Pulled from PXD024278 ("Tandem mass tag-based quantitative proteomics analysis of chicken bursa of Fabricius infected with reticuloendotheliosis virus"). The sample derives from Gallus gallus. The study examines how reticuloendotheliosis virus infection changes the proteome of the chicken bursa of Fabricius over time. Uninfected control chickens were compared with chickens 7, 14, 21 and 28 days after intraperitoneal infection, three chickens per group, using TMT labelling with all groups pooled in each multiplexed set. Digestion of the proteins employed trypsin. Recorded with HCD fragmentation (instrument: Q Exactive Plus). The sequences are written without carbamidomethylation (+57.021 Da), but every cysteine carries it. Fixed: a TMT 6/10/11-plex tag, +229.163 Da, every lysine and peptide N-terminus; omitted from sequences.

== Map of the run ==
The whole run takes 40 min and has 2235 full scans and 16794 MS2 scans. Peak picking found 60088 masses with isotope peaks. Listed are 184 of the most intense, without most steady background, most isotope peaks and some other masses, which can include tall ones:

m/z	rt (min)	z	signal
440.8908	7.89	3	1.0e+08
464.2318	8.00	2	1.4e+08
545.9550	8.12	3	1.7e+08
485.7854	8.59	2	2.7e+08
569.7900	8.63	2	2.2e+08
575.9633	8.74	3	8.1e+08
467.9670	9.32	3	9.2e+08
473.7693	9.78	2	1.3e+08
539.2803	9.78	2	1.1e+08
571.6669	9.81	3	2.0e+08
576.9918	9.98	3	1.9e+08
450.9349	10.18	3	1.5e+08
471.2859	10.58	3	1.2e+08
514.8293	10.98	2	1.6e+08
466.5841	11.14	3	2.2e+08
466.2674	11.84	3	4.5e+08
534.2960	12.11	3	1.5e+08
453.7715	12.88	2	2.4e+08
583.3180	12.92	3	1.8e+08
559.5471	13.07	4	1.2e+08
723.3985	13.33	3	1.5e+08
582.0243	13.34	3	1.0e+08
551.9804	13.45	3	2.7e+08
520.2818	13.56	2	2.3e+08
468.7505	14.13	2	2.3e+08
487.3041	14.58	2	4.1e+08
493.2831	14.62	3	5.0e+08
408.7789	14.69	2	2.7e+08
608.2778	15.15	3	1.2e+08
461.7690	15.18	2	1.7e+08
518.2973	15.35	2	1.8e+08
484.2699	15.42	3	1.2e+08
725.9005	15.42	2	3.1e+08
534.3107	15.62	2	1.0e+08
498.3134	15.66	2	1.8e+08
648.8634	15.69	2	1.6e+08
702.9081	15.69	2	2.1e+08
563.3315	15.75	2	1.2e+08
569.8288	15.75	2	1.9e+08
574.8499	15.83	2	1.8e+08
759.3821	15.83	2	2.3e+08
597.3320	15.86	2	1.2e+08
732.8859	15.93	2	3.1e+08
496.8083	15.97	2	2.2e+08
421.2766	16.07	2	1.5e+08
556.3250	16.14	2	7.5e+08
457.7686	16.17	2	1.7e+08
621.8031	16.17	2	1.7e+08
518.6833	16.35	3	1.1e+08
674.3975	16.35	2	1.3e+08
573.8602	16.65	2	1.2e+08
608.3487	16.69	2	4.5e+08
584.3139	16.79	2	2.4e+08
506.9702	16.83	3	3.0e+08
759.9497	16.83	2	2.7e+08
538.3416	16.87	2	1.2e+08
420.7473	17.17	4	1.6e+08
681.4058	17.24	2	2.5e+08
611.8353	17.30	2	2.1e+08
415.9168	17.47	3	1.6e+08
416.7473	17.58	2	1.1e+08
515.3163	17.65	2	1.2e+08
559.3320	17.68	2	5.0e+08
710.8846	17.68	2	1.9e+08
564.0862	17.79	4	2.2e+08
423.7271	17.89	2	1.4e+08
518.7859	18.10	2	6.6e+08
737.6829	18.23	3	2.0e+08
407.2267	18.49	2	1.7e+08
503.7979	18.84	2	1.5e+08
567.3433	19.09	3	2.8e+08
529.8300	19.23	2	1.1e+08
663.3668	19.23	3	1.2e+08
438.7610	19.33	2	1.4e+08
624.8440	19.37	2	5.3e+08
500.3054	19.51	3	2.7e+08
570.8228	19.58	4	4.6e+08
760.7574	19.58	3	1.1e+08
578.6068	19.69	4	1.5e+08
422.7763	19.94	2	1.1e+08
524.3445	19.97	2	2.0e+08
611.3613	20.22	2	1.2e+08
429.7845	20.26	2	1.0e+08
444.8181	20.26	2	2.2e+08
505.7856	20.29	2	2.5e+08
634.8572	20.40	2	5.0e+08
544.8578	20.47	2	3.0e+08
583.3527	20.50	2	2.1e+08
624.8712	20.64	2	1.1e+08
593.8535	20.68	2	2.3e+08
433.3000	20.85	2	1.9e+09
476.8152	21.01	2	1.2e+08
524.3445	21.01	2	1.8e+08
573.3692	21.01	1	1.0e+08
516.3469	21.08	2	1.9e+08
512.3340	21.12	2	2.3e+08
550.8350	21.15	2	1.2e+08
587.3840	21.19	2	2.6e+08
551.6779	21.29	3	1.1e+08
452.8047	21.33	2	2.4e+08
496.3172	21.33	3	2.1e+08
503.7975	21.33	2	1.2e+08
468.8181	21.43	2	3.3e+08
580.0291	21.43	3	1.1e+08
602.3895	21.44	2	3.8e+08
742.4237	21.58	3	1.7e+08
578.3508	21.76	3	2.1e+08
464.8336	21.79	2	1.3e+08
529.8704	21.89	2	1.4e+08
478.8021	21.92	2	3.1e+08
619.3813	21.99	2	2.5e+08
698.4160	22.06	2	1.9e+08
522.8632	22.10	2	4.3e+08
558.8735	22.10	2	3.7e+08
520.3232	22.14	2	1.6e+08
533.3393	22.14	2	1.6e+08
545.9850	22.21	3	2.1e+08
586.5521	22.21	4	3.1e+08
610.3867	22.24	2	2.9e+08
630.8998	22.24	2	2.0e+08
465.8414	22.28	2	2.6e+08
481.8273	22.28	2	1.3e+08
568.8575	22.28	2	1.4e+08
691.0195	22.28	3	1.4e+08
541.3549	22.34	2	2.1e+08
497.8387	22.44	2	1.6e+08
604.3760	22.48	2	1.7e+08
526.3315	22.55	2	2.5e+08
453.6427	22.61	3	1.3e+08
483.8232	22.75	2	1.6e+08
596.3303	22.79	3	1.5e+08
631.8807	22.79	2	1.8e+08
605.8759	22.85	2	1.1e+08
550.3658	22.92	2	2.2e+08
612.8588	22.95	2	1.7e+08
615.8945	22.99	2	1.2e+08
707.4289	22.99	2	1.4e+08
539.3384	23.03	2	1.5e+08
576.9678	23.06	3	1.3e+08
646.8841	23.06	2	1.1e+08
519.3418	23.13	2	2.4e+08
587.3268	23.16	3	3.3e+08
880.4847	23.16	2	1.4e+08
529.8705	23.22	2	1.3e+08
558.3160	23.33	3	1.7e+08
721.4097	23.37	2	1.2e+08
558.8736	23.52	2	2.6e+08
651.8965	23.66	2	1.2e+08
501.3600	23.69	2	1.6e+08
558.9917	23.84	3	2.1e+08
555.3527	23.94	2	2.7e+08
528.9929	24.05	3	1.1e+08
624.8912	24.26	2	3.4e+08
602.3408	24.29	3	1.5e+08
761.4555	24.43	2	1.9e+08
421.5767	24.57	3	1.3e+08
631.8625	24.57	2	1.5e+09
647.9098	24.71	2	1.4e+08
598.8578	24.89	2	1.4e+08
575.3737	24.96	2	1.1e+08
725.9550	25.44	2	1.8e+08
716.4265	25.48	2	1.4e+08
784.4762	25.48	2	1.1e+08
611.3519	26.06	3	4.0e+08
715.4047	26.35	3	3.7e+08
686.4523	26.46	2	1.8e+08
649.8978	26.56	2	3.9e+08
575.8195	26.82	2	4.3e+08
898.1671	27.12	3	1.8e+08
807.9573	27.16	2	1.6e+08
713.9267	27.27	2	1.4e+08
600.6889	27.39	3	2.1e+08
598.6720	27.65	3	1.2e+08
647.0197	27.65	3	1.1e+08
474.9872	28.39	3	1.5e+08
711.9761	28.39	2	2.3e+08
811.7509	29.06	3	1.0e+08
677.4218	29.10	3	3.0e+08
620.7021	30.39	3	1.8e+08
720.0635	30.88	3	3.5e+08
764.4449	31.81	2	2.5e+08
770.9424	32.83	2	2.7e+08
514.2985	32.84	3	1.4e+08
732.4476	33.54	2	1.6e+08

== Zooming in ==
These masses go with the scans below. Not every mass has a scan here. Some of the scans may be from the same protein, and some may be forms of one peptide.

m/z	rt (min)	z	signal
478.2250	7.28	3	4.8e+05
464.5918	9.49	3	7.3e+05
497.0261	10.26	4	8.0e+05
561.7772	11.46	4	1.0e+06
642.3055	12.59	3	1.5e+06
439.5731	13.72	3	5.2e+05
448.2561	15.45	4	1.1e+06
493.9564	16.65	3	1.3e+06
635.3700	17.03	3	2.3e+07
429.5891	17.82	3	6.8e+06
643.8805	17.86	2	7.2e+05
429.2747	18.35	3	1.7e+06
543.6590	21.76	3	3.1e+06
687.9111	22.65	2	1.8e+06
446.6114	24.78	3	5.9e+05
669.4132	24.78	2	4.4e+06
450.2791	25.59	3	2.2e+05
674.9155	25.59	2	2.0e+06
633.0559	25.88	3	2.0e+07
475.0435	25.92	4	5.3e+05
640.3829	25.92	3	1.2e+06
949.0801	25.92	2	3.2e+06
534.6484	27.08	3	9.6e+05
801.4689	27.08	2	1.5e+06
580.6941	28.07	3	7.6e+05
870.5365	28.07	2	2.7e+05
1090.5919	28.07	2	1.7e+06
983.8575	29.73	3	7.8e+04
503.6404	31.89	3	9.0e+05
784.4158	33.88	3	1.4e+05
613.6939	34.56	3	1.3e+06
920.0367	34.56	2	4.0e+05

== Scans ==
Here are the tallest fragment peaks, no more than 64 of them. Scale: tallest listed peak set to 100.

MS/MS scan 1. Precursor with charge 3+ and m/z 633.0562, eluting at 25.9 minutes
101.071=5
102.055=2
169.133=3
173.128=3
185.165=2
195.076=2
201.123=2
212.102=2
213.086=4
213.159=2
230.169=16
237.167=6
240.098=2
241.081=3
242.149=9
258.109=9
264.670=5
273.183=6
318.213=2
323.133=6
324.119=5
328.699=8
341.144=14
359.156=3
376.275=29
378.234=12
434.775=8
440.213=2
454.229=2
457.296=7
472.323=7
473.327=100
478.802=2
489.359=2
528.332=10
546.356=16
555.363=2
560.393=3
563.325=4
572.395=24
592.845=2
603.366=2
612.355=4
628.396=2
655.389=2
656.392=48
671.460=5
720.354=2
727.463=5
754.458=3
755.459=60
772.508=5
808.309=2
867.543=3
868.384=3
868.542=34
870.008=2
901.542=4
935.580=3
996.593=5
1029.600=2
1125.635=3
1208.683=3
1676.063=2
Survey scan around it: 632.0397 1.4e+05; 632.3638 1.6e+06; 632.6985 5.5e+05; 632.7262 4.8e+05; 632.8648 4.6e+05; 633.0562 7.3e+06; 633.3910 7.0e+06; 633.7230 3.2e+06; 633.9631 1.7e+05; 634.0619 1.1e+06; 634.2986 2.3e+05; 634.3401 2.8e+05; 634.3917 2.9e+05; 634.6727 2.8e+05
Annotation: {"376.275": "y1 +K", "473.327": "y2 +P", "237.167": "y2²⁺", "572.395": "y3 +V", "671.460": "y4 +V", "772.508": "y5 +T", "901.542": "y6 +E", "1029.600": "y7 +Q", "457.296": "b2 +VQ", "528.332": "b3 +A", "656.392": "b4 +Q", "755.459": "b5 +V", "868.542": "b6 +I", "996.593": "b7 +Q", "1125.635": "b8 +E", "555.363": "y3-NH3", "1208.683": "b9-H2O", "628.396": "a4", "727.463": "a5", "173.128": "internal TV-CO", "185.165": "internal VI-CO", "201.123": "internal TV", "213.159": "internal VI", "240.098": "internal QE-H2O", "242.149": "internal IQ", "258.109": "internal QE", "341.144": "internal QET-H2O", "359.156": "internal QET", "101.071": "Q immonium", "102.055": "E immonium", "230.169": "tag ion"}
First choice: VQAQVIQETVVPK
Confidence: 0.99
Source protein: Splicing factor 3A subunit 1 (RCJMB04_2o2, Q5ZM84)

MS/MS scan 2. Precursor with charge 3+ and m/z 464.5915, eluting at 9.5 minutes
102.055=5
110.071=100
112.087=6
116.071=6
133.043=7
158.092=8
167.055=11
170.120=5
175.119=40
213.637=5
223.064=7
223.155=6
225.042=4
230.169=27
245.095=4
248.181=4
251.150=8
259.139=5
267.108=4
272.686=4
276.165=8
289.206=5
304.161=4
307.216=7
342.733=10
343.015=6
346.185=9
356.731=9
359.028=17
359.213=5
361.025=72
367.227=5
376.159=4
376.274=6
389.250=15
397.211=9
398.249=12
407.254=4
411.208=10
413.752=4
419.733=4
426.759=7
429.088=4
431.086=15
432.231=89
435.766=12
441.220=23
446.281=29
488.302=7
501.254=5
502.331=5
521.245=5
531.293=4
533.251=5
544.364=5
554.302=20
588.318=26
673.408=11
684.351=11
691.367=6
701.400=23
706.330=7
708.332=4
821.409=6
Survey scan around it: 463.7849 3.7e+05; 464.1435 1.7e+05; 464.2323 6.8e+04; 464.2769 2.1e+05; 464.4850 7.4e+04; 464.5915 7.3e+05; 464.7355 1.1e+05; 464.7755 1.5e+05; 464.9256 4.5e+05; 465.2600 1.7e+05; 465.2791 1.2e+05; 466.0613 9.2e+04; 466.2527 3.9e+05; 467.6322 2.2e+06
Annotation: {"175.119": "y1 +R", "304.161": "y2 +E", "441.220": "y3 +H", "554.302": "y4 +I", "691.367": "y5 +H", "346.185": "y5²⁺", "359.213": "b1 +E", "531.293": "b3 +AT", "588.318": "b4 +G", "701.400": "b5 +L", "419.733": "b6²⁺ +H", "158.092": "y1-NH3", "673.408": "a5", "102.055": "E immonium", "110.071": "H immonium", "112.087": "R-NH3 immonium", "230.169": "tag ion"}
First choice: EATGLHIHER
Confidence: 0.99
Source protein: AT-rich interaction domain 2 (ARID2, A0A8V0YTV6)

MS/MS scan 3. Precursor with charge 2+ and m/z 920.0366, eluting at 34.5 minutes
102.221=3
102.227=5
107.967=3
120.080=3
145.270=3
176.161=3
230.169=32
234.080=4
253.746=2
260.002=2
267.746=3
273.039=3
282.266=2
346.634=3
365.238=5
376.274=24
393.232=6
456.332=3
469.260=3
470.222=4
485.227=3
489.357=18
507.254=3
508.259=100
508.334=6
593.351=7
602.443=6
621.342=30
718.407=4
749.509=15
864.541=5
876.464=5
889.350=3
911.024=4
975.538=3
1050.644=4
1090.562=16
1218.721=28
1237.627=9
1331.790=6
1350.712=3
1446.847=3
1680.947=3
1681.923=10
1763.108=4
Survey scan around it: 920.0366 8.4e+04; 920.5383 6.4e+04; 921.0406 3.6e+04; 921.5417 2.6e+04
Annotation: {"376.274": "y1 +K", "489.357": "y2 +L", "602.443": "y3 +I", "749.509": "y4 +F", "864.541": "y5 +D", "1050.644": "y7 +SV", "1218.721": "y9 +PA", "1331.790": "y10 +I", "1446.847": "y11 +D", "393.232": "b1 +Y", "508.259": "b2 +D", "621.342": "b3 +I", "718.407": "b4 +P", "876.464": "b6 +AS", "975.538": "b7 +V", "1090.562": "b8 +D", "1237.627": "b9 +F", "1350.712": "b10 +I", "365.238": "a1", "593.351": "a3", "911.024": "precursor-H2O²⁺", "470.222": "internal PASVD", "120.080": "F immonium", "230.169": "tag ion"}
First choice: YDIPASVDFILK
Confidence: 0.99
Source protein: Lipase (LIPA, A0A8V0ZBM1)

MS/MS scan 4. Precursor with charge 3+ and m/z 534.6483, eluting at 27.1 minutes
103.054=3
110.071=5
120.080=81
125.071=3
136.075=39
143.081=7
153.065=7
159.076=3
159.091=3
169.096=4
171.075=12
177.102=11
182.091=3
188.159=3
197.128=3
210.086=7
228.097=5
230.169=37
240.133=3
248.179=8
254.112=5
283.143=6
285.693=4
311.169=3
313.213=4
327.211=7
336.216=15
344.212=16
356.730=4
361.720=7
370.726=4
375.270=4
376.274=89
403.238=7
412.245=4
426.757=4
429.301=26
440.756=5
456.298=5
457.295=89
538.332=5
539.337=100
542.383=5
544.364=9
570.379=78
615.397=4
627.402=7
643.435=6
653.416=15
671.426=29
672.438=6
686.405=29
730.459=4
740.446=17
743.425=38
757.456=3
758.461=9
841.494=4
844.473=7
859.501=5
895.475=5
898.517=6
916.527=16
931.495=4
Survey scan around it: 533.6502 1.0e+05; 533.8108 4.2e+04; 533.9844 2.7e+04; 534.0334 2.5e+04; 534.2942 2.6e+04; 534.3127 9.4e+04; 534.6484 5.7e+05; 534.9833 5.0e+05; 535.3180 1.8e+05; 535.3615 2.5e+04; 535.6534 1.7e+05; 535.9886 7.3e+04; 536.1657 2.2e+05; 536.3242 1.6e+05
Annotation: {"376.274": "y1 +K", "539.337": "y2 +Y", "686.405": "y3 +F", "743.425": "y4 +G", "844.473": "y5 +T", "344.212": "b2 +GG", "457.295": "b3 +I", "570.379": "b4 +L", "671.426": "b5 +T", "758.461": "b6 +S", "859.501": "b7 +T", "916.527": "b8 +G", "653.416": "b5-H2O", "740.446": "b6-H2O", "841.494": "b7-H2O", "898.517": "b8-H2O", "429.301": "a3", "542.383": "a4", "643.435": "a5", "730.459": "a6", "159.076": "internal TG", "120.080": "F immonium", "136.075": "Y immonium", "230.169": "tag ion"}
First choice: GGILTSTGFYK
Confidence: 0.99
Source protein: AT-rich interaction domain 2 (ARID2, A0A8V0YTV6)

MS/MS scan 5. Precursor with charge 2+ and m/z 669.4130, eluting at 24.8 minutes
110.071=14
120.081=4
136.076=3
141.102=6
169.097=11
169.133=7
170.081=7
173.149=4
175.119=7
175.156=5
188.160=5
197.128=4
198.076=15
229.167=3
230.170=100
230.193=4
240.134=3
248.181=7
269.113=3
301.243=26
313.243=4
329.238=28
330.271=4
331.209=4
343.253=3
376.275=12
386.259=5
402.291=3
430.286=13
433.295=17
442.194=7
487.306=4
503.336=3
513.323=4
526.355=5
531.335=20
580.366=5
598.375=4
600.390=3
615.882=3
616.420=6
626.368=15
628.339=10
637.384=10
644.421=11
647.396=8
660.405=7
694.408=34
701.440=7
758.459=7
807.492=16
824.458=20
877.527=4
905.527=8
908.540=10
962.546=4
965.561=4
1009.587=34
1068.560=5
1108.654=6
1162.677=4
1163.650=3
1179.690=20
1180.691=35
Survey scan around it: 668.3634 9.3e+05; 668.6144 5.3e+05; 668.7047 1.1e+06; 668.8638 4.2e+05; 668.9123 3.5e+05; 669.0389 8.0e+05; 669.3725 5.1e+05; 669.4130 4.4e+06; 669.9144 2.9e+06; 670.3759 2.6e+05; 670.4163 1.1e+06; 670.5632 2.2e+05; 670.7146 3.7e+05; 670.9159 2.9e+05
Annotation: {"376.275": "y1 +K", "433.295": "y2 +G", "580.366": "y3 +F", "637.384": "y4 +G", "694.408": "y5 +G", "807.492": "y6 +L", "908.540": "y7 +T", "1009.587": "y8 +T", "329.238": "b1 +V", "430.286": "b2 +T", "531.335": "b3 +T", "644.421": "b4 +L", "701.440": "b5 +G", "758.459": "b6 +G", "905.527": "b7 +F", "962.546": "b8 +G", "513.323": "b3-H2O", "301.243": "a1", "402.291": "a2", "503.336": "a3", "616.420": "a4", "660.405": "precursor-H2O²⁺", "120.081": "F immonium", "230.170": "tag ion"}
First choice: VTTLGGFGK
Confidence: 0.99
Source protein: AT-rich interaction domain 2 (ARID2, A0A8V0YTV6)

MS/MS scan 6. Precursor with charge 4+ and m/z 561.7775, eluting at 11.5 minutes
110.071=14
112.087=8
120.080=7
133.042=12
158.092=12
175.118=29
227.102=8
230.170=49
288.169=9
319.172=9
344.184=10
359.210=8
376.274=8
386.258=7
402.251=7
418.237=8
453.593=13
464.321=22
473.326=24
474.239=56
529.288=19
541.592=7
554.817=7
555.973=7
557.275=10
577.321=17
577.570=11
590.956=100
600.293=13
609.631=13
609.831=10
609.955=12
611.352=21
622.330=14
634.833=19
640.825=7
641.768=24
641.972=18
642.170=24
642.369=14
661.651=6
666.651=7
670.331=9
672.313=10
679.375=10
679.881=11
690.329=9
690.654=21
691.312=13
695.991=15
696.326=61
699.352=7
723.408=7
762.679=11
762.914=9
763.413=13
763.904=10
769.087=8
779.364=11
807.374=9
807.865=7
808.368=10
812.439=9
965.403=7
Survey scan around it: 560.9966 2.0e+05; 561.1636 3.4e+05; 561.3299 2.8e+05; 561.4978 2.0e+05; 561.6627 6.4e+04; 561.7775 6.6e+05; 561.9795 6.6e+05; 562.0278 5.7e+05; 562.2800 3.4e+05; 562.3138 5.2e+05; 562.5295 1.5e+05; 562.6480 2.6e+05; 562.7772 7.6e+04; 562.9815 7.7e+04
Annotation: {"175.118": "y1 +R", "319.172": "y3 +GS", "418.237": "y4 +V", "622.330": "y6 +GF", "554.817": "y8²⁺ +KE", "634.833": "y9²⁺ +C", "699.352": "y10²⁺ +E", "779.364": "y11²⁺ +C", "590.956": "y13³⁺ +GR", "359.210": "b1 +E", "474.239": "b2 +D", "344.184": "b4²⁺ +GR", "541.592": "b9³⁺", "661.651": "b13³⁺", "158.092": "y1-NH3", "670.331": "b4-NH3", "557.275": "precursor-H2O⁴⁺", "112.087": "R-NH3 immonium", "120.080": "F immonium", "133.042": "C(cam) immonium", "230.170": "tag ion"}
First choice: EDGRCECKEGFVGSR
Confidence: 0.99
Source protein: Laminin subunit gamma 1 (LAMC1, A0A8V0YHZ7)

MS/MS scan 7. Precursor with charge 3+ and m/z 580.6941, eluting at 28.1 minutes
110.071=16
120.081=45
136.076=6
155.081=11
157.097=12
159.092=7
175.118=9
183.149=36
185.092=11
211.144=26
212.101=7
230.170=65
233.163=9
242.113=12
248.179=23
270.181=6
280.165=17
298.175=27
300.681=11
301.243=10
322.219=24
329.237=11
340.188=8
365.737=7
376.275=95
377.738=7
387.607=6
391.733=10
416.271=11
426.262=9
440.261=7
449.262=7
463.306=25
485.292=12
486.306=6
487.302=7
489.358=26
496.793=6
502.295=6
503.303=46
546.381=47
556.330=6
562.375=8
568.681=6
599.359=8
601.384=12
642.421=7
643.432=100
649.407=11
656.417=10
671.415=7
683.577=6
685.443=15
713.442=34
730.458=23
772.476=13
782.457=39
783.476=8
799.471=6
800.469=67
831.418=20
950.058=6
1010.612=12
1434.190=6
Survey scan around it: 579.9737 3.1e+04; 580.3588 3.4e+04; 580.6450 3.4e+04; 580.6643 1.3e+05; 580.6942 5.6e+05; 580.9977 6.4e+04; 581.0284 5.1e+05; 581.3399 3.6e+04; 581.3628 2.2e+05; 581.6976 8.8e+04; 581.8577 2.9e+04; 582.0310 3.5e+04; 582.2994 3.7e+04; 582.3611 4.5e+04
Annotation: {"376.275": "y1 +K", "489.358": "y2 +I", "546.381": "y3 +G", "643.432": "y4 +P", "322.219": "y4²⁺", "730.458": "y5 +S", "365.737": "y5²⁺", "329.237": "b1 +V", "416.271": "b2 +S", "503.303": "b3 +S", "713.442": "b5 +PL", "800.469": "b6 +S", "1010.612": "b8 +PL", "485.292": "b3-H2O", "782.457": "b6-H2O", "301.243": "a1", "685.443": "a5", "772.476": "a6", "155.081": "internal PG", "157.097": "internal SP-CO", "183.149": "internal PL-CO", "185.092": "internal SP", "211.144": "internal PL", "242.113": "internal SPG", "280.165": "internal SPL-H2O", "298.175": "internal SPL", "230.170": "tag ion"}
First choice: VSSPLSPLSPGIK
Confidence: 0.99
Source protein: CTTNBP2 N-terminal like (CTTNBP2NL, A0A8V1AB01)

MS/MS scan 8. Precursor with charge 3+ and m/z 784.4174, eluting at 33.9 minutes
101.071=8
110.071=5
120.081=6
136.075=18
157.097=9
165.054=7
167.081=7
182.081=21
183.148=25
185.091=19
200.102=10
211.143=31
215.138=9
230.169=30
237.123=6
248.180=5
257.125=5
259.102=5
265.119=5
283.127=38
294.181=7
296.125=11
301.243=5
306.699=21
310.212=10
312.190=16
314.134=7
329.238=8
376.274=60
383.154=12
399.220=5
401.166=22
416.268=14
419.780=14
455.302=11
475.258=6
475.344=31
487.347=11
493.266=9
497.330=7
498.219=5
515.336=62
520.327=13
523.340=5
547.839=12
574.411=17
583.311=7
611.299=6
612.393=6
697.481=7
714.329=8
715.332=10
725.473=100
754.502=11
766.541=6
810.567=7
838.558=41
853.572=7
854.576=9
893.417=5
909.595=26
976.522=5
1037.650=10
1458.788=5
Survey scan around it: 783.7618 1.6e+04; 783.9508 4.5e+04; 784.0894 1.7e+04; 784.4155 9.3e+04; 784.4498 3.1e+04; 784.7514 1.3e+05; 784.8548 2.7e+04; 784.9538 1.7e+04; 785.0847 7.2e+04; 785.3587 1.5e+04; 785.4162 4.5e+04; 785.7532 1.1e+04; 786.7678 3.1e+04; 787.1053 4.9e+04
Annotation: {"182.081": "y1 +Y", "283.127": "y2 +T", "493.266": "y4 +PL", "893.417": "y8", "329.238": "b1 +V", "416.268": "b2 +S", "515.336": "b3 +V", "612.393": "b4 +P", "725.473": "b5 +L", "838.558": "b6 +I", "909.595": "b7 +A", "1037.650": "b8 +Q", "1458.788": "b12", "265.119": "y2-H2O", "475.258": "y4-H2O", "497.330": "b3-H2O", "301.243": "a1", "487.347": "a3", "697.481": "a5", "810.567": "a6", "157.097": "internal PS-CO", "167.081": "internal PS-H2O", "183.148": "internal PL-CO", "185.091": "internal PS", "200.102": "internal AQ", "211.143": "internal PL", "215.138": "internal LT", "257.125": "internal AQG", "259.102": "internal GNS", "294.181": "internal PLT-H2O", "296.125": "internal PSE-H2O", "310.212": "internal VPL", "312.190": "internal PLT", "314.134": "internal PSE", "399.220": "internal SPLT", "401.166": "internal PSES", "498.219": "internal PSESP", "611.299": "internal PSESPL", "101.071": "Q immonium", "136.075": "Y immonium", "230.169": "tag ion"}
First choice: VSVPLIAQGNSYPSESPLTY
Confidence: 0.99
Source protein: Laminin subunit gamma 1 (LAMC1, A0A8V0YHZ7)

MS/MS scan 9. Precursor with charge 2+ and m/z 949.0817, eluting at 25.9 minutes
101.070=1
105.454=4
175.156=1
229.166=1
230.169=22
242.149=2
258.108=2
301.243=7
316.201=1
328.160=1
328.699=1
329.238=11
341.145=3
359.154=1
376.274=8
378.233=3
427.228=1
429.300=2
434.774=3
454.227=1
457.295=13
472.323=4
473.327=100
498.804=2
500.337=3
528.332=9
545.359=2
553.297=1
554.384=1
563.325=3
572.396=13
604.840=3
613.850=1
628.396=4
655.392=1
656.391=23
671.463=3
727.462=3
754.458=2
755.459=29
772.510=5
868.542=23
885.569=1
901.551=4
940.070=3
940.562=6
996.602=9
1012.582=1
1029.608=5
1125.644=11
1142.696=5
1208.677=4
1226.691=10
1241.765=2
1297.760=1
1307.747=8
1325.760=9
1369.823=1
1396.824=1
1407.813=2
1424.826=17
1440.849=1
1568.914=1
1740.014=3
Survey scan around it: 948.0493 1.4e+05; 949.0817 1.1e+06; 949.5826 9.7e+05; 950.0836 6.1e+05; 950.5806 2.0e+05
The same neutral mass as scan 1, in a different charge state and at about the same time. Shared peaks include scan 1's b8, y1, y2, y3, y4, y5, y6 and y7.
Annotation: {"376.274": "y1 +K", "473.327": "y2 +P", "572.396": "y3 +V", "671.463": "y4 +V", "772.510": "y5 +T", "901.551": "y6 +E", "1029.608": "y7 +Q", "1142.696": "y8 +I", "1241.765": "y9 +V", "1369.823": "y10 +Q", "1440.849": "y11 +A", "1568.914": "y12 +Q", "329.238": "b1 +V", "457.295": "b2 +Q", "528.332": "b3 +A", "656.391": "b4 +Q", "755.459": "b5 +V", "868.542": "b6 +I", "996.602": "b7 +Q", "1125.644": "b8 +E", "1226.691": "b9 +T", "1325.760": "b10 +V", "1424.826": "b11 +V", "554.384": "y3-H2O", "1012.582": "y7-NH3", "1208.677": "b9-H2O", "1307.747": "b10-H2O", "301.243": "a1", "429.300": "a2", "500.337": "a3", "628.396": "a4", "727.462": "a5", "1297.760": "a10", "1396.824": "a11", "940.070": "precursor-H2O²⁺", "940.562": "precursor-NH3²⁺", "242.149": "internal IQ", "258.108": "internal QE", "328.160": "internal QAQ", "341.145": "internal QET-H2O", "359.154": "internal QET", "427.228": "internal QAQV", "101.070": "Q immonium", "230.169": "tag ion"}
First choice: VQAQVIQETVVPK
Confidence: 0.99
Source protein: Splicing factor 3A subunit 1 (RCJMB04_2o2, Q5ZM84)

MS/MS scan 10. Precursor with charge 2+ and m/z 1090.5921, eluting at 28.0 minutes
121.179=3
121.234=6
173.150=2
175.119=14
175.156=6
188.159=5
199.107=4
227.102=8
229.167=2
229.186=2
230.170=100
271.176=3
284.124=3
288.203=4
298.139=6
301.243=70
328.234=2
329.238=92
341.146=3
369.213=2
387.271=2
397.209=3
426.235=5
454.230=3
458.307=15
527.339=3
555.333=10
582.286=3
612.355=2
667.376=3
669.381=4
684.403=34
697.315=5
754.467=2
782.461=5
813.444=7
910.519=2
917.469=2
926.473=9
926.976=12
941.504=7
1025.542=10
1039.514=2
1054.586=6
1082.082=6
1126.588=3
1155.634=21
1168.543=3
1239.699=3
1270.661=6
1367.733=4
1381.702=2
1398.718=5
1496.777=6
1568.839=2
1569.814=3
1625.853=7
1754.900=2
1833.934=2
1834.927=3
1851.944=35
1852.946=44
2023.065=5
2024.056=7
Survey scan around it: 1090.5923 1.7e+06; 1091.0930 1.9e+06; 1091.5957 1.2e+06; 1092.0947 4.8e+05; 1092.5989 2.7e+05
Annotation: {"175.119": "y1 +R", "288.203": "y2 +L", "387.271": "y3 +V", "458.307": "y4 +A", "684.403": "y6 +PE", "813.444": "y7 +E", "941.504": "y8 +Q", "1054.586": "y9 +L", "1155.634": "y10 +T", "1270.661": "y11 +D", "1398.718": "y12 +Q", "1568.839": "y14 +GL", "1625.853": "y15 +G", "1754.900": "y16 +E", "1851.944": "y17 +P", "926.473": "y17²⁺", "329.238": "b1 +V", "555.333": "b3 +PE", "612.355": "b4 +G", "669.381": "b5 +G", "782.461": "b6 +L", "910.519": "b7 +Q", "1025.542": "b8 +D", "1126.588": "b9 +T", "1367.733": "b11 +LQ", "1496.777": "b12 +E", "271.176": "y2-NH3", "667.376": "y6-NH3", "1381.702": "y12-NH3", "1833.934": "y17-H2O", "1834.927": "y17-NH3", "917.469": "y17-H2O²⁺", "301.243": "a1", "527.339": "a3", "754.467": "a6", "1082.082": "precursor-NH3²⁺", "199.107": "internal PE-CO", "227.102": "internal PE", "284.124": "internal PEG", "298.139": "internal PEA", "341.146": "internal PEGG", "397.209": "internal PEAV", "454.230": "internal PEGGL", "582.286": "internal PEGGLQ", "230.170": "tag ion", "926.976": "y17²⁺ iso1", "1852.946": "y17 iso1"}
First choice: VPEGGLQDTLQEPEAVLR
Confidence: 0.99
Source protein: Coronin (RCJMB04_5k5, Q5ZLL2)

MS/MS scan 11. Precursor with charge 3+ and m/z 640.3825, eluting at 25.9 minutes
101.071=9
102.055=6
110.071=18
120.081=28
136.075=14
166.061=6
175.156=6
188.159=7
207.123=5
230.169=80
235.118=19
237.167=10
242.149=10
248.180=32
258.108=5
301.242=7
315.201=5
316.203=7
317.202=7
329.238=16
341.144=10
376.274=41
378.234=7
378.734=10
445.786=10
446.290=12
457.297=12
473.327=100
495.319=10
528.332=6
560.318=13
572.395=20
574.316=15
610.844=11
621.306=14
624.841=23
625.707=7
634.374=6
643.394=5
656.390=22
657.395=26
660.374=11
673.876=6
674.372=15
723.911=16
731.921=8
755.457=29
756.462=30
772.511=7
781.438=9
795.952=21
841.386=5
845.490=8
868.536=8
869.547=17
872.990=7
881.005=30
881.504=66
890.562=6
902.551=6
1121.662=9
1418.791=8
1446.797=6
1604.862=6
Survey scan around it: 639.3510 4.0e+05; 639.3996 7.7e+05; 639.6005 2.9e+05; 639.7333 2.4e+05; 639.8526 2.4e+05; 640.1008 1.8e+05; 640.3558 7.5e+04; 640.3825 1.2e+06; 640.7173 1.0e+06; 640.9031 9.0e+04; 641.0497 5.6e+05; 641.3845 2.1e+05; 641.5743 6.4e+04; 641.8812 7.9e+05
Relative to scan 9, the neutral mass is about 21.98 Da heavier. The peaks in common include scan 9's b3, b4, b5, b6, y1, y2, y3 and y5. Shifted by that mass: that scan's b11 to 1446.797.
Annotation: {"376.274": "y1 +K", "473.327": "y2 +P", "237.167": "y2²⁺", "572.395": "y3 +V", "772.511": "y5 +TV", "731.921": "y11²⁺", "795.952": "y12²⁺ +Q", "329.238": "b1 +V", "457.297": "b2 +Q", "528.332": "b3 +A", "656.390": "b4 +Q", "755.457": "b5 +V", "868.536": "b6 +I", "1446.797": "b11", "301.242": "a1", "634.374": "precursor-H2O³⁺", "101.071": "Q immonium", "230.169": "tag ion"}
First choice: VQAQVIQETVVPK and a sodium ion in place of a proton (+21.982 Da), position not fixed by the fragments
Confidence: 0.90
Source protein: Splicing factor 3A subunit 1 (RCJMB04_2o2, Q5ZM84)

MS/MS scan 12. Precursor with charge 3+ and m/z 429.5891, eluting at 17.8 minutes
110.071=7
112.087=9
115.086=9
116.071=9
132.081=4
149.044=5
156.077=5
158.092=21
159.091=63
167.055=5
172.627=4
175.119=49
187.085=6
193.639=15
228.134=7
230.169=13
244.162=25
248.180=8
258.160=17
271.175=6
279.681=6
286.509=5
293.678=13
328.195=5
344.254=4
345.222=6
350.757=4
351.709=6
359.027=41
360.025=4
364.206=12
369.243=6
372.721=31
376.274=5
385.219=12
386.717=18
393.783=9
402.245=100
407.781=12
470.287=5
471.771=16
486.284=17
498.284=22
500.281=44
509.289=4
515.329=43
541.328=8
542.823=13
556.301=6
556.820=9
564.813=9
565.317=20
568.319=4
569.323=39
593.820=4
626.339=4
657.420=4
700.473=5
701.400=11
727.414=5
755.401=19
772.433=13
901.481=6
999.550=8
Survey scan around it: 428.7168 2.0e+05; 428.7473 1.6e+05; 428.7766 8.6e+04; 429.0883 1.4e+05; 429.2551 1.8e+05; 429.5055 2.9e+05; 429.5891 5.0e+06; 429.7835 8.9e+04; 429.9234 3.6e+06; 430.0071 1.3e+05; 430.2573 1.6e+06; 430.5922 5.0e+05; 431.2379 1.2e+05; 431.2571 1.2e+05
Annotation: {"175.119": "y1 +R", "345.222": "y3 +GL", "402.245": "y4 +G", "515.329": "y5 +I", "701.400": "y6 +W", "901.481": "y8 +EA", "193.639": "b1²⁺ +R", "258.160": "b2²⁺ +E", "293.678": "b3²⁺ +A", "772.433": "b4 +W", "386.717": "b4²⁺", "471.771": "b6²⁺ +IG", "999.550": "b7 +G", "500.281": "b7²⁺", "556.820": "b8²⁺ +L", "158.092": "y1-NH3", "271.175": "y2-NH3", "328.195": "y3-NH3", "385.219": "y4-NH3", "498.284": "b2-NH3", "569.323": "b3-NH3", "755.401": "b4-NH3", "228.134": "internal IGG", "112.087": "R-NH3 immonium", "159.091": "W immonium", "230.169": "tag ion"}
First choice: REAWIGGLR
Confidence: 0.99
Source protein: Coronin (RCJMB04_5k5, Q5ZLL2)

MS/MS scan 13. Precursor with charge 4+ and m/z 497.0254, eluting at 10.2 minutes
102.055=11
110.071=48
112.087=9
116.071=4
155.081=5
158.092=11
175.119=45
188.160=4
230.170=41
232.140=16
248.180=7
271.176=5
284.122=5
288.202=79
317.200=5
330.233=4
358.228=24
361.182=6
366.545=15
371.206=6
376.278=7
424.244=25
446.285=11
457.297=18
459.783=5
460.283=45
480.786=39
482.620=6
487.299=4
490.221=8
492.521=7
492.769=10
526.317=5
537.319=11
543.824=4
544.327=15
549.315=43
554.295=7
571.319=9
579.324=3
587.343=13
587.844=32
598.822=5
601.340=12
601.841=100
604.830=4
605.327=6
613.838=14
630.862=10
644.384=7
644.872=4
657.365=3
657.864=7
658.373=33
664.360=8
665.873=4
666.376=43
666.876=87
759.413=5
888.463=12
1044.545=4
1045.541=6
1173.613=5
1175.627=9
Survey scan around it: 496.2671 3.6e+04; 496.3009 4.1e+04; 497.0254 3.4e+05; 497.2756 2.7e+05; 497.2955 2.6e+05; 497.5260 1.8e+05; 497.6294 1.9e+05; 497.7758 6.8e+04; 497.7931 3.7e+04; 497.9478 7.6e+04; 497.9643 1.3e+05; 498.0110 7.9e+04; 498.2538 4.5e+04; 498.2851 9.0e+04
Annotation: {"175.119": "y1 +R", "232.140": "y2 +G", "361.182": "y3 +E", "490.221": "y4 +E", "424.244": "y5²⁺ +K", "480.786": "y6²⁺ +L", "549.315": "y7²⁺ +H", "366.545": "y7³⁺", "613.838": "y8²⁺ +E", "664.360": "y9²⁺ +T", "358.228": "b1 +Q", "457.297": "b2 +V", "544.327": "b3 +S", "658.373": "b4 +N", "759.413": "b5 +T", "888.463": "b6 +E", "158.092": "y1-NH3", "604.830": "y8-H2O²⁺", "605.327": "y8-NH3²⁺", "526.317": "b3-H2O", "330.233": "a1", "492.521": "precursor-H2O⁴⁺", "492.769": "precursor-NH3⁴⁺", "102.055": "E immonium", "110.071": "H immonium", "112.087": "R-NH3 immonium", "230.170": "tag ion"}
First choice: QVSNTEHLKEEGR
Confidence: 0.99
Source protein: PHD and ring finger domains 1 (PHRF1, A0A8V0ZSW0)

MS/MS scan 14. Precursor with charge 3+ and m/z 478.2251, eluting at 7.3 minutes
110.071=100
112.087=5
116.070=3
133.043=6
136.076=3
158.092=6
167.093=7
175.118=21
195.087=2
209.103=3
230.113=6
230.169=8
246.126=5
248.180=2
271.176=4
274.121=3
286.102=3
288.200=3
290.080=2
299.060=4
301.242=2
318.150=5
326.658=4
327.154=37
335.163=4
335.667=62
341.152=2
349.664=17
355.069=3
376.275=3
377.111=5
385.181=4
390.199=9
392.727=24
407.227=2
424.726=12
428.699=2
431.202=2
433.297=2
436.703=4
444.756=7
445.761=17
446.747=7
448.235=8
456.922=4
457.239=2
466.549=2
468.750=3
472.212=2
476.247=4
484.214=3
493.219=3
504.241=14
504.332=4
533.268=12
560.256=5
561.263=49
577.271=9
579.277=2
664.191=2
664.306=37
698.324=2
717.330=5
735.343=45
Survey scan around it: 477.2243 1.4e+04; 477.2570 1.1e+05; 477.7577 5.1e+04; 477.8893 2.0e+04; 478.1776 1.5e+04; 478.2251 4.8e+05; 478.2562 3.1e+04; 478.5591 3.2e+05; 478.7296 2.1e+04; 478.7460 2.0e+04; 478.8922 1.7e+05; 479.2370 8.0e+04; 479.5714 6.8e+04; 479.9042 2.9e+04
Annotation: {"175.118": "y1 +R", "288.200": "y2 +I", "448.235": "y3 +C", "577.271": "y4 +E", "664.306": "y5 +S", "735.343": "y6 +A", "436.703": "y7²⁺ +H", "390.199": "b1 +C", "504.241": "b2 +N", "561.263": "b3 +G", "698.324": "b4 +H", "349.664": "b4²⁺", "385.181": "b5²⁺ +A", "428.699": "b6²⁺ +S", "493.219": "b7²⁺ +E", "158.092": "y1-NH3", "271.176": "y2-NH3", "431.202": "y3-NH3", "717.330": "y6-H2O", "341.152": "b4-NH3²⁺", "484.214": "b7-H2O²⁺", "476.247": "a2", "533.268": "a3", "167.093": "internal GH-CO", "195.087": "internal GH", "209.103": "internal HA", "246.126": "internal CI-CO", "274.121": "internal CI", "290.080": "internal EC", "377.111": "internal SEC", "110.071": "H immonium", "112.087": "R-NH3 immonium", "133.043": "C(cam) immonium", "230.169": "tag ion"}
First choice: CNGHASECIR
Confidence: 0.99
Source protein: Laminin subunit gamma 1 (LAMC1, A0A8V0YHZ7)

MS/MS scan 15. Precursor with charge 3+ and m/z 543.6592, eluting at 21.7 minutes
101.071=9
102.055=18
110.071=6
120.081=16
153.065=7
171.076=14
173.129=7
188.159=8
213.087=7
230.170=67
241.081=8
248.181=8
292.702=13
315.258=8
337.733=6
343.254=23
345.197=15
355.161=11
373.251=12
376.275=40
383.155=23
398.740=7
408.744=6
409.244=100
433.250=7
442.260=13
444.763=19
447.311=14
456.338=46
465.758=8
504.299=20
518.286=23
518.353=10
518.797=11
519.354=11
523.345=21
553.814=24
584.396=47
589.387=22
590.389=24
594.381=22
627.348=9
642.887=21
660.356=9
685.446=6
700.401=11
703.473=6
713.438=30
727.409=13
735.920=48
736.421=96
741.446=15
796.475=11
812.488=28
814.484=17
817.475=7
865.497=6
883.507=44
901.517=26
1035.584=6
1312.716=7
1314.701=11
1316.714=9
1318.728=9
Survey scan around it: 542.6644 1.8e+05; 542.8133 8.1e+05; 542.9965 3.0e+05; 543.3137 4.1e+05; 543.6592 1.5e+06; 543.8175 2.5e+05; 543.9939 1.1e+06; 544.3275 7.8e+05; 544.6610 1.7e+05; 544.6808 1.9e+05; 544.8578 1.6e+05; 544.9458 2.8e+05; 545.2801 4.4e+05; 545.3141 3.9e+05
Annotation: {"376.275": "y1 +K", "523.345": "y2 +F", "594.381": "y3 +A", "741.446": "y4 +F", "812.488": "y5 +A", "642.887": "y7²⁺ +KD", "345.197": "b1 +D", "817.475": "b3 +KD", "409.244": "b3²⁺", "444.763": "b4²⁺ +A", "1035.584": "b5 +F", "553.814": "b6²⁺ +A", "627.348": "b7²⁺ +F", "120.081": "F immonium", "230.170": "tag ion"}
First choice: DKDAFAFK
Confidence: 0.99
Source protein: Vacuolar protein sorting 13 homolog C (VPS13C, A0A8V1A109)

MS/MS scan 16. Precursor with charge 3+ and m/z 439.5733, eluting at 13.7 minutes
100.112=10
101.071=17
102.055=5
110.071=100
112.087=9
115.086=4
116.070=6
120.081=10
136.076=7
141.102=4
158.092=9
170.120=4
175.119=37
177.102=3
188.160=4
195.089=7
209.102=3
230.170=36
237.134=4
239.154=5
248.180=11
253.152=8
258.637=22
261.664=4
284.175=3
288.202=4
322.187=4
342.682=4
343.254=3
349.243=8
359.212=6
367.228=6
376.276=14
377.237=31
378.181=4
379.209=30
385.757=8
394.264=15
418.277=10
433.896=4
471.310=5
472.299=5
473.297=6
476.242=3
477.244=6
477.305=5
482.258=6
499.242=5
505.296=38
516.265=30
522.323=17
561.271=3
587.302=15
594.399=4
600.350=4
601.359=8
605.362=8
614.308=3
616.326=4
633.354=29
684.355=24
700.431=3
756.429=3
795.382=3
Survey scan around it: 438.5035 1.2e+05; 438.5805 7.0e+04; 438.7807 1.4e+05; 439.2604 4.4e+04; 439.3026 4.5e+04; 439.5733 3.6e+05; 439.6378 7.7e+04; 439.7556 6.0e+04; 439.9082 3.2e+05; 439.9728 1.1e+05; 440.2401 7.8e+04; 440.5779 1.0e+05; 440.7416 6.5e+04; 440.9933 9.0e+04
Annotation: {"175.119": "y1 +R", "322.187": "y2 +F", "379.209": "y3 +G", "516.265": "y4 +H", "258.637": "y4²⁺", "587.302": "y5 +A", "684.355": "y6 +P", "342.682": "y6²⁺", "377.237": "b1 +F", "505.296": "b2 +Q", "633.354": "b3 +Q", "158.092": "y1-NH3", "499.242": "y4-NH3", "795.382": "y7-NH3", "616.326": "b3-NH3", "349.243": "a1", "477.305": "a2", "605.362": "a3", "433.896": "precursor-NH3³⁺", "195.089": "internal HG", "209.102": "internal AH", "101.071": "Q immonium", "110.071": "H immonium", "112.087": "R-NH3 immonium", "120.081": "F immonium", "230.170": "tag ion"}
First choice: FQQPAHGFR
Confidence: 0.99
Source protein: RING-type E3 ubiquitin transferase (MUL1L, A0A8V0YSN4)

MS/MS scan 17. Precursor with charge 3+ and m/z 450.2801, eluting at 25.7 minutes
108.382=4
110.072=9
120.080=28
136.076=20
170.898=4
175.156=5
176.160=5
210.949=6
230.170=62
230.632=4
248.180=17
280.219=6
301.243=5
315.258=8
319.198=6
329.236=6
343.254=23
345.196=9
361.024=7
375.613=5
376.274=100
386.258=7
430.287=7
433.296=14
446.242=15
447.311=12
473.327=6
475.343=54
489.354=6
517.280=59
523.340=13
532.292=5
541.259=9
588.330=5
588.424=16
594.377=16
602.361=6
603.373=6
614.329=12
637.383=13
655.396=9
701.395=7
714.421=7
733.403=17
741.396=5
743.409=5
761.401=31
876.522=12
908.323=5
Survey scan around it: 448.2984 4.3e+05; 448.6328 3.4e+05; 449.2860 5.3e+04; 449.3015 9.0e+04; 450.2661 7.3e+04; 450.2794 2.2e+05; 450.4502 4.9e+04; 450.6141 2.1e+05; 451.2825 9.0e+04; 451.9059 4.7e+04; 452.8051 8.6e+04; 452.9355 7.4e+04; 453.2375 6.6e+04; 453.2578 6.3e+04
Annotation: {"376.274": "y1 +K", "475.343": "y2 +V", "588.424": "y3 +I", "345.196": "b1 +D", "446.242": "b2 +T", "517.280": "b3 +A", "614.329": "b4 +P", "761.401": "b5 +F", "733.403": "a5", "120.080": "F immonium", "230.170": "tag ion"}
First choice: DTAPFIVK
Confidence: 0.99
Source protein: Vacuolar protein sorting 13 homolog C (VPS13C, A0A8V1A109)

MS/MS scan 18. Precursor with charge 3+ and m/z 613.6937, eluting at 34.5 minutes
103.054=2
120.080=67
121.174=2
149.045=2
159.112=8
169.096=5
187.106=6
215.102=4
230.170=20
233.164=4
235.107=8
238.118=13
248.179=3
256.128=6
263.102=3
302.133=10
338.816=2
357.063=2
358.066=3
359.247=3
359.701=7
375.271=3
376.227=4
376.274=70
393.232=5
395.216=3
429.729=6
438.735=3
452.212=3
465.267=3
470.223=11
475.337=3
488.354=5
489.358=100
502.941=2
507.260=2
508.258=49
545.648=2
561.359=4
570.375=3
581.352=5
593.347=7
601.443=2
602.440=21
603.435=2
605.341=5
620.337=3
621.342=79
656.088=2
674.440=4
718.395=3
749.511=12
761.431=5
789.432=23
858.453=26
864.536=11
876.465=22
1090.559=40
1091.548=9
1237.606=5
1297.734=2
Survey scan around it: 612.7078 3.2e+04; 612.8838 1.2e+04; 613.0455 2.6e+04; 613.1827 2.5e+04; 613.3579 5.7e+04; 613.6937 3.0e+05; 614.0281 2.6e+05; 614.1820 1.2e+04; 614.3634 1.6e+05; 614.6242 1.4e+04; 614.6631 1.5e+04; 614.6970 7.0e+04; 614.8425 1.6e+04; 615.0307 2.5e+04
Same neutral mass as scan 3, in a different charge state and at about the same time. The peaks in common include that scan's b4, b6, b8, y1, y2, y3, y4 and y5.
Annotation: {"376.274": "y1 +K", "489.358": "y2 +L", "602.440": "y3 +I", "749.511": "y4 +F", "864.536": "y5 +D", "393.232": "b1 +Y", "508.258": "b2 +D", "621.342": "b3 +I", "718.395": "b4 +P", "789.432": "b5 +A", "876.465": "b6 +S", "1090.559": "b8 +VD", "359.247": "y1-NH3", "858.453": "b6-H2O", "593.347": "a3", "159.112": "internal SV-CO", "169.096": "internal PA", "187.106": "internal SV", "215.102": "internal VD", "235.107": "internal DF-CO", "238.118": "internal PAS-H2O", "256.128": "internal PAS", "263.102": "internal DF", "302.133": "internal SVD", "470.223": "internal PASVD", "120.080": "F immonium", "230.170": "tag ion"}
First choice: YDIPASVDFILK
Confidence: 0.99
Source protein: Lipase (LIPA, A0A8V0ZBM1)

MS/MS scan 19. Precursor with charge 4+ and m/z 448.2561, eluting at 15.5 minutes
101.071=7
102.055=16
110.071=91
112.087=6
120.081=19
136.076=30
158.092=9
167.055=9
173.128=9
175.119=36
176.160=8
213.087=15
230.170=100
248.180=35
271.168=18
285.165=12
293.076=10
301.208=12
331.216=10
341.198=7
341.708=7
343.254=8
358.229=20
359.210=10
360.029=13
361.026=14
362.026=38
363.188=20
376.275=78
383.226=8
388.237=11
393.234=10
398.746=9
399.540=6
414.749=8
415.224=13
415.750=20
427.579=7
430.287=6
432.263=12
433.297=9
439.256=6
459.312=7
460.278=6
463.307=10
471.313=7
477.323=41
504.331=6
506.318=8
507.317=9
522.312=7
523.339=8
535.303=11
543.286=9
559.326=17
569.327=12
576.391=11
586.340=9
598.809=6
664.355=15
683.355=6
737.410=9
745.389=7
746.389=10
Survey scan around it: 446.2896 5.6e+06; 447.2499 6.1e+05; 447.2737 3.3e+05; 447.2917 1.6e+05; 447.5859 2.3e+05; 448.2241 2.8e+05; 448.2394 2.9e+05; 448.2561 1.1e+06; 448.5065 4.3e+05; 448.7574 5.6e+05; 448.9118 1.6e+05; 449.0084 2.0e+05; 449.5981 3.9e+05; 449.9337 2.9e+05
Annotation: {"376.275": "y1 +K", "477.323": "y2 +T", "576.391": "y3 +V", "331.216": "b1 +T", "432.263": "b2 +T", "569.327": "b3 +H", "285.165": "b3²⁺", "341.708": "b4²⁺ +L", "415.224": "b5²⁺ +M(+15.99)", "459.312": "y2-H2O", "398.746": "y5-H2O²⁺", "598.809": "b8-H2O²⁺", "110.071": "H immonium", "120.081": "F immonium", "230.170": "tag ion"}
First choice: TTHLM(+15.99)FHTVTK
Confidence: 0.99
Source protein: AT-rich interaction domain 2 (ARID2, A0A8V0YTV6)

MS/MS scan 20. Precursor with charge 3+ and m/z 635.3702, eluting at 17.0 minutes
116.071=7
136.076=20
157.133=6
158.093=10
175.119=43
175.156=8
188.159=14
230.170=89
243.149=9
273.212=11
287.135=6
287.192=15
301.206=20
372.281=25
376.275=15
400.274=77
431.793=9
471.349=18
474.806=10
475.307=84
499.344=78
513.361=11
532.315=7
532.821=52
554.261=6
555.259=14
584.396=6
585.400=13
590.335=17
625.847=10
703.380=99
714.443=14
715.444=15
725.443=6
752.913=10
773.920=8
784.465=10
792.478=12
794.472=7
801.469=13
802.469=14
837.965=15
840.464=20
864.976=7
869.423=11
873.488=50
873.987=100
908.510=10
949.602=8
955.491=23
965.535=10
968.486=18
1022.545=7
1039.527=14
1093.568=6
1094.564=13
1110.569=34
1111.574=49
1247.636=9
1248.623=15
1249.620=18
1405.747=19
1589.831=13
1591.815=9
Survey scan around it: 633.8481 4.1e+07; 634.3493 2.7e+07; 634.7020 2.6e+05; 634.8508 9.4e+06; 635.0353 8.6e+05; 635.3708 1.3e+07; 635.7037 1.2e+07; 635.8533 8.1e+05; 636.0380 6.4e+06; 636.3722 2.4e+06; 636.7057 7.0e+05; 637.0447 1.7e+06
Annotation: {"376.275": "y1 +K", "431.793": "y3²⁺ +KE", "949.602": "y4 +S", "475.307": "y4²⁺", "532.821": "y5²⁺ +D", "590.335": "y6²⁺ +D", "1405.747": "y8 +PE", "703.380": "y8²⁺", "752.913": "y9²⁺ +V", "287.192": "b1 +G", "400.274": "b2 +L", "499.344": "b3 +V", "725.443": "b5 +PE", "840.464": "b6 +D", "955.491": "b7 +D", "372.281": "a2", "471.349": "a3", "230.170": "tag ion"}
First choice: GLVPEDDSKEK
Confidence: 0.99
Source protein: Splicing factor 3A subunit 1 (RCJMB04_2o2, Q5ZM84)

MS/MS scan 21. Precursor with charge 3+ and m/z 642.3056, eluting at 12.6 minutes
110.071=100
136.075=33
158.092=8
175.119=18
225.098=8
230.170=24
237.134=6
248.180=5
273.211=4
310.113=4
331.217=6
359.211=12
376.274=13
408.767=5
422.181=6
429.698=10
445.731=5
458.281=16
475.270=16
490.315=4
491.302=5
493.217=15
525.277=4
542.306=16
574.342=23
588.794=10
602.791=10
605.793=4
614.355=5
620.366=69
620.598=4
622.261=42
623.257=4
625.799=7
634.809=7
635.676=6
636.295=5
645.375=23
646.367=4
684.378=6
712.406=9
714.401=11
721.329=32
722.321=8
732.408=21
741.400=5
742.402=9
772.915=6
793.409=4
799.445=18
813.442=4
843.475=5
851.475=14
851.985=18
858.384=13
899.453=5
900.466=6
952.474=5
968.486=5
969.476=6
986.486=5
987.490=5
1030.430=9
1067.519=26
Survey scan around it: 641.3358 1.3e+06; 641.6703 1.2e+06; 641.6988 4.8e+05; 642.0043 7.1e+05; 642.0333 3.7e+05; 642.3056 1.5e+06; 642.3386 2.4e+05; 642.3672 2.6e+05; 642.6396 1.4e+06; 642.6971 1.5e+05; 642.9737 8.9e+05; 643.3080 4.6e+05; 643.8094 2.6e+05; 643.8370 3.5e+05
Annotation: {"175.119": "y1 +R", "422.181": "y3 +SC", "493.217": "y4 +A", "622.261": "y5 +E", "721.329": "y6 +V", "858.384": "y7 +H", "429.698": "y7²⁺", "1030.430": "y9 +GN(+0.98)", "475.270": "b3 +ASS", "574.342": "b4 +V", "645.375": "b5 +A", "732.408": "b6 +S", "1067.519": "b9 +YGN(+0.98)", "602.791": "b10²⁺ +H", "158.092": "y1-NH3", "714.401": "b6-H2O", "273.211": "a1", "636.295": "precursor-H2O³⁺", "237.134": "internal HV", "310.113": "internal GN(+0.98)H", "110.071": "H immonium", "136.075": "Y immonium", "230.170": "tag ion"}
First choice: ASSVASYGN(+0.98)HVEASCR
Confidence: 0.98
Source protein: Coronin (RCJMB04_5k5, Q5ZLL2)

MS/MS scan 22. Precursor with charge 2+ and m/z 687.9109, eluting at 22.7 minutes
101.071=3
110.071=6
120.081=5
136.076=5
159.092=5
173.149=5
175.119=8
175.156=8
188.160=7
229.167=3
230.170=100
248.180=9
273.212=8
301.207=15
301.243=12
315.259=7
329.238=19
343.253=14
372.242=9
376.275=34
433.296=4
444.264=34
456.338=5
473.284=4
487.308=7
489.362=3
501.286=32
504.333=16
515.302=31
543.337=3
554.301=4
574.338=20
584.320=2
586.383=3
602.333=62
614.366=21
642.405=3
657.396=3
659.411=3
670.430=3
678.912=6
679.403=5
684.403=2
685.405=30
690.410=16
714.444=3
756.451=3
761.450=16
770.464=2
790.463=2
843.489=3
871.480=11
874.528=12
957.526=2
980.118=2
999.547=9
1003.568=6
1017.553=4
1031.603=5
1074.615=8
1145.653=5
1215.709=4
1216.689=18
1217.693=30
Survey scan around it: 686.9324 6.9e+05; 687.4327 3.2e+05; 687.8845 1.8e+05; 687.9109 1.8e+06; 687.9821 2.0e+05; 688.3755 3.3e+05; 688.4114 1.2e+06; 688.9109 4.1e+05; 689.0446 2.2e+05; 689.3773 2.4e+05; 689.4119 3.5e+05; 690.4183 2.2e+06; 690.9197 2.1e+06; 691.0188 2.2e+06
Annotation: {"376.275": "y1 +K", "504.333": "y2 +Q", "690.410": "y3 +W", "761.450": "y4 +A", "874.528": "y5 +L", "1003.568": "y6 +E", "1074.615": "y7 +A", "301.207": "b1 +A", "372.242": "b2 +A", "501.286": "b3 +E", "614.366": "b4 +L", "685.405": "b5 +A", "871.480": "b6 +W", "999.547": "b7 +Q", "487.308": "y2-NH3", "273.212": "a1", "473.284": "a3", "843.489": "a6", "678.912": "precursor-H2O²⁺", "679.403": "precursor-NH3²⁺", "101.071": "Q immonium", "159.092": "W immonium", "230.170": "tag ion"}
First choice: AAELAWQK
Confidence: 0.99
Source protein: Ubiquitin carboxyl-terminal hydrolase 8 (USP8, A0A8V0Z7V4)

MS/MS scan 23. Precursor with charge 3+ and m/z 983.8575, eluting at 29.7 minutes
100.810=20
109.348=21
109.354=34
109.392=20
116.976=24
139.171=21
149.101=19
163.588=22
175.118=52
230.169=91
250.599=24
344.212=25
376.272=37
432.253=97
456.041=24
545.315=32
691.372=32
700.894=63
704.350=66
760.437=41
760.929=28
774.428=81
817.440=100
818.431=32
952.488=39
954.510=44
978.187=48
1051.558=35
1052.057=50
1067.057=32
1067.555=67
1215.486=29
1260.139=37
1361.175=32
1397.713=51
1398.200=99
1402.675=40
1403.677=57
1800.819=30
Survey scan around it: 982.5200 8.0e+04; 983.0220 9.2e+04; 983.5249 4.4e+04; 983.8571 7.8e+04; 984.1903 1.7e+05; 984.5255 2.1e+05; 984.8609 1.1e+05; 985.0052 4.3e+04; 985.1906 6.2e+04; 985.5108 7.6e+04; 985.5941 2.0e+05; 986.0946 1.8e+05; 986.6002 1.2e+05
Annotation: {"175.118": "y1 +R", "432.253": "y4 +SLG", "1402.675": "y13", "1067.057": "y17²⁺", "344.212": "b1 +N", "704.350": "b4 +CTV", "817.440": "b5 +L", "700.894": "b8²⁺ +PEK", "774.428": "b9²⁺ +F", "1051.558": "b14²⁺", "978.187": "precursor-NH3³⁺", "230.169": "tag ion", "1052.057": "b14²⁺ iso1", "1067.555": "y17²⁺ iso1", "1403.677": "y13 iso1"}
First choice: NCTVLPEKFPVTQEMVADSLGR
Confidence: 0.90
Source protein: Arachidonate 15-lipoxygenase type B (ALOX15B, A0A1L1RTQ1)

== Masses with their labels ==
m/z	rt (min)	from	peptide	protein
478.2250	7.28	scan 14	CNGHASECIR	LAMC1
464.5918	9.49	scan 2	EATGLHIHER	ARID2
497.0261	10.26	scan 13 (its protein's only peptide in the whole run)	QVSNTEHLKEEGR	PHRF1 (rests on one peptide)
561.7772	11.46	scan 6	EDGRCECKEGFVGSR	LAMC1
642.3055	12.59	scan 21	ASSVASYGN(+0.98)HVEASCR	Coronin (Q5ZLL2)
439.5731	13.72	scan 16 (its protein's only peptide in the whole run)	FQQPAHGFR	MUL1L (rests on one peptide)
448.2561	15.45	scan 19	TTHLM(+15.99)FHTVTK	ARID2
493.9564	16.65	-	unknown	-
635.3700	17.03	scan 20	GLVPEDDSKEK	Splicing factor 3A subunit 1 (Q5ZM84)
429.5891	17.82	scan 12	REAWIGGLR	Coronin (Q5ZLL2)
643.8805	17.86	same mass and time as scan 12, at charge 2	REAWIGGLR	Coronin (Q5ZLL2)
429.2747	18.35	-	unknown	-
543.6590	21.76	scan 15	DKDAFAFK	VPS13C
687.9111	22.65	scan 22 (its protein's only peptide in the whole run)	AAELAWQK	USP8 (rests on one peptide)
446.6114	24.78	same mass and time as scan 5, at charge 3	VTTLGGFGK	ARID2
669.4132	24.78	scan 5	VTTLGGFGK	ARID2
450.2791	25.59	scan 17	DTAPFIVK	VPS13C
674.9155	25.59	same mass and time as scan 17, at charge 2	DTAPFIVK	VPS13C
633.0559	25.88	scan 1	VQAQVIQETVVPK	Splicing factor 3A subunit 1 (Q5ZM84)
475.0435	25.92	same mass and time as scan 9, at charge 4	VQAQVIQETVVPK	Splicing factor 3A subunit 1 (Q5ZM84)
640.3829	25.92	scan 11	VQAQVIQETVVPK with a sodium ion in place of a proton (+21.982 Da); the site is not settled	Splicing factor 3A subunit 1 (Q5ZM84)
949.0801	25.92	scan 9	VQAQVIQETVVPK	Splicing factor 3A subunit 1 (Q5ZM84)
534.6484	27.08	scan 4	GGILTSTGFYK	ARID2
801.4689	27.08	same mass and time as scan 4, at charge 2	GGILTSTGFYK	ARID2
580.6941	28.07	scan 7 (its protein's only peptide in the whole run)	VSSPLSPLSPGIK	CTTNBP2NL (rests on one peptide)
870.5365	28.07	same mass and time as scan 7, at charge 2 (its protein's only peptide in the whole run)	VSSPLSPLSPGIK	CTTNBP2NL (rests on one peptide)
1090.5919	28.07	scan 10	VPEGGLQDTLQEPEAVLR	Coronin (Q5ZLL2)
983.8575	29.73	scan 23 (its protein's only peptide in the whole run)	NCTVLPEKFPVTQEMVADSLGR	ALOX15B (rests on one peptide)
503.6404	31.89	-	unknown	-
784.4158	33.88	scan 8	VSVPLIAQGNSYPSESPLTY	LAMC1
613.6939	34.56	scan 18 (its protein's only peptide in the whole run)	YDIPASVDFILK	LIPA (rests on one peptide)
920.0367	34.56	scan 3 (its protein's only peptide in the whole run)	YDIPASVDFILK	LIPA (rests on one peptide)

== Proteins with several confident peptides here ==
- Scans 1, 9, 11 and 20: 2 peptides of Splicing factor 3A subunit 1 (RCJMB04_2o2, Q5ZM84). These scans cover residues 129-141 and 531-541 of its 791 residues.
- Scans 2, 4, 5 and 19: 4 peptides of AT-rich interaction domain 2 (ARID2, A0A8V0YTV6). These scans cover residues 54-62, 407-417, 613-623 and 1302-1311 of its 1886 residues.
- Scans 6, 8 and 14: 3 peptides of Laminin subunit gamma 1 (LAMC1, A0A8V0YHZ7). These scans cover residues 282-291, 598-617 and 991-1005 of its 1603 residues.
- Scans 10, 12 and 21: 3 peptides of Coronin (RCJMB04_5k5, Q5ZLL2). These scans cover residues 19-43 and 572-589 of its 923 residues.
- Scans 15 and 17: 2 peptides of Vacuolar protein sorting 13 homolog C (VPS13C, A0A8V1A109). These scans cover residues 1077-1084 and 2416-2423 of its 3752 residues.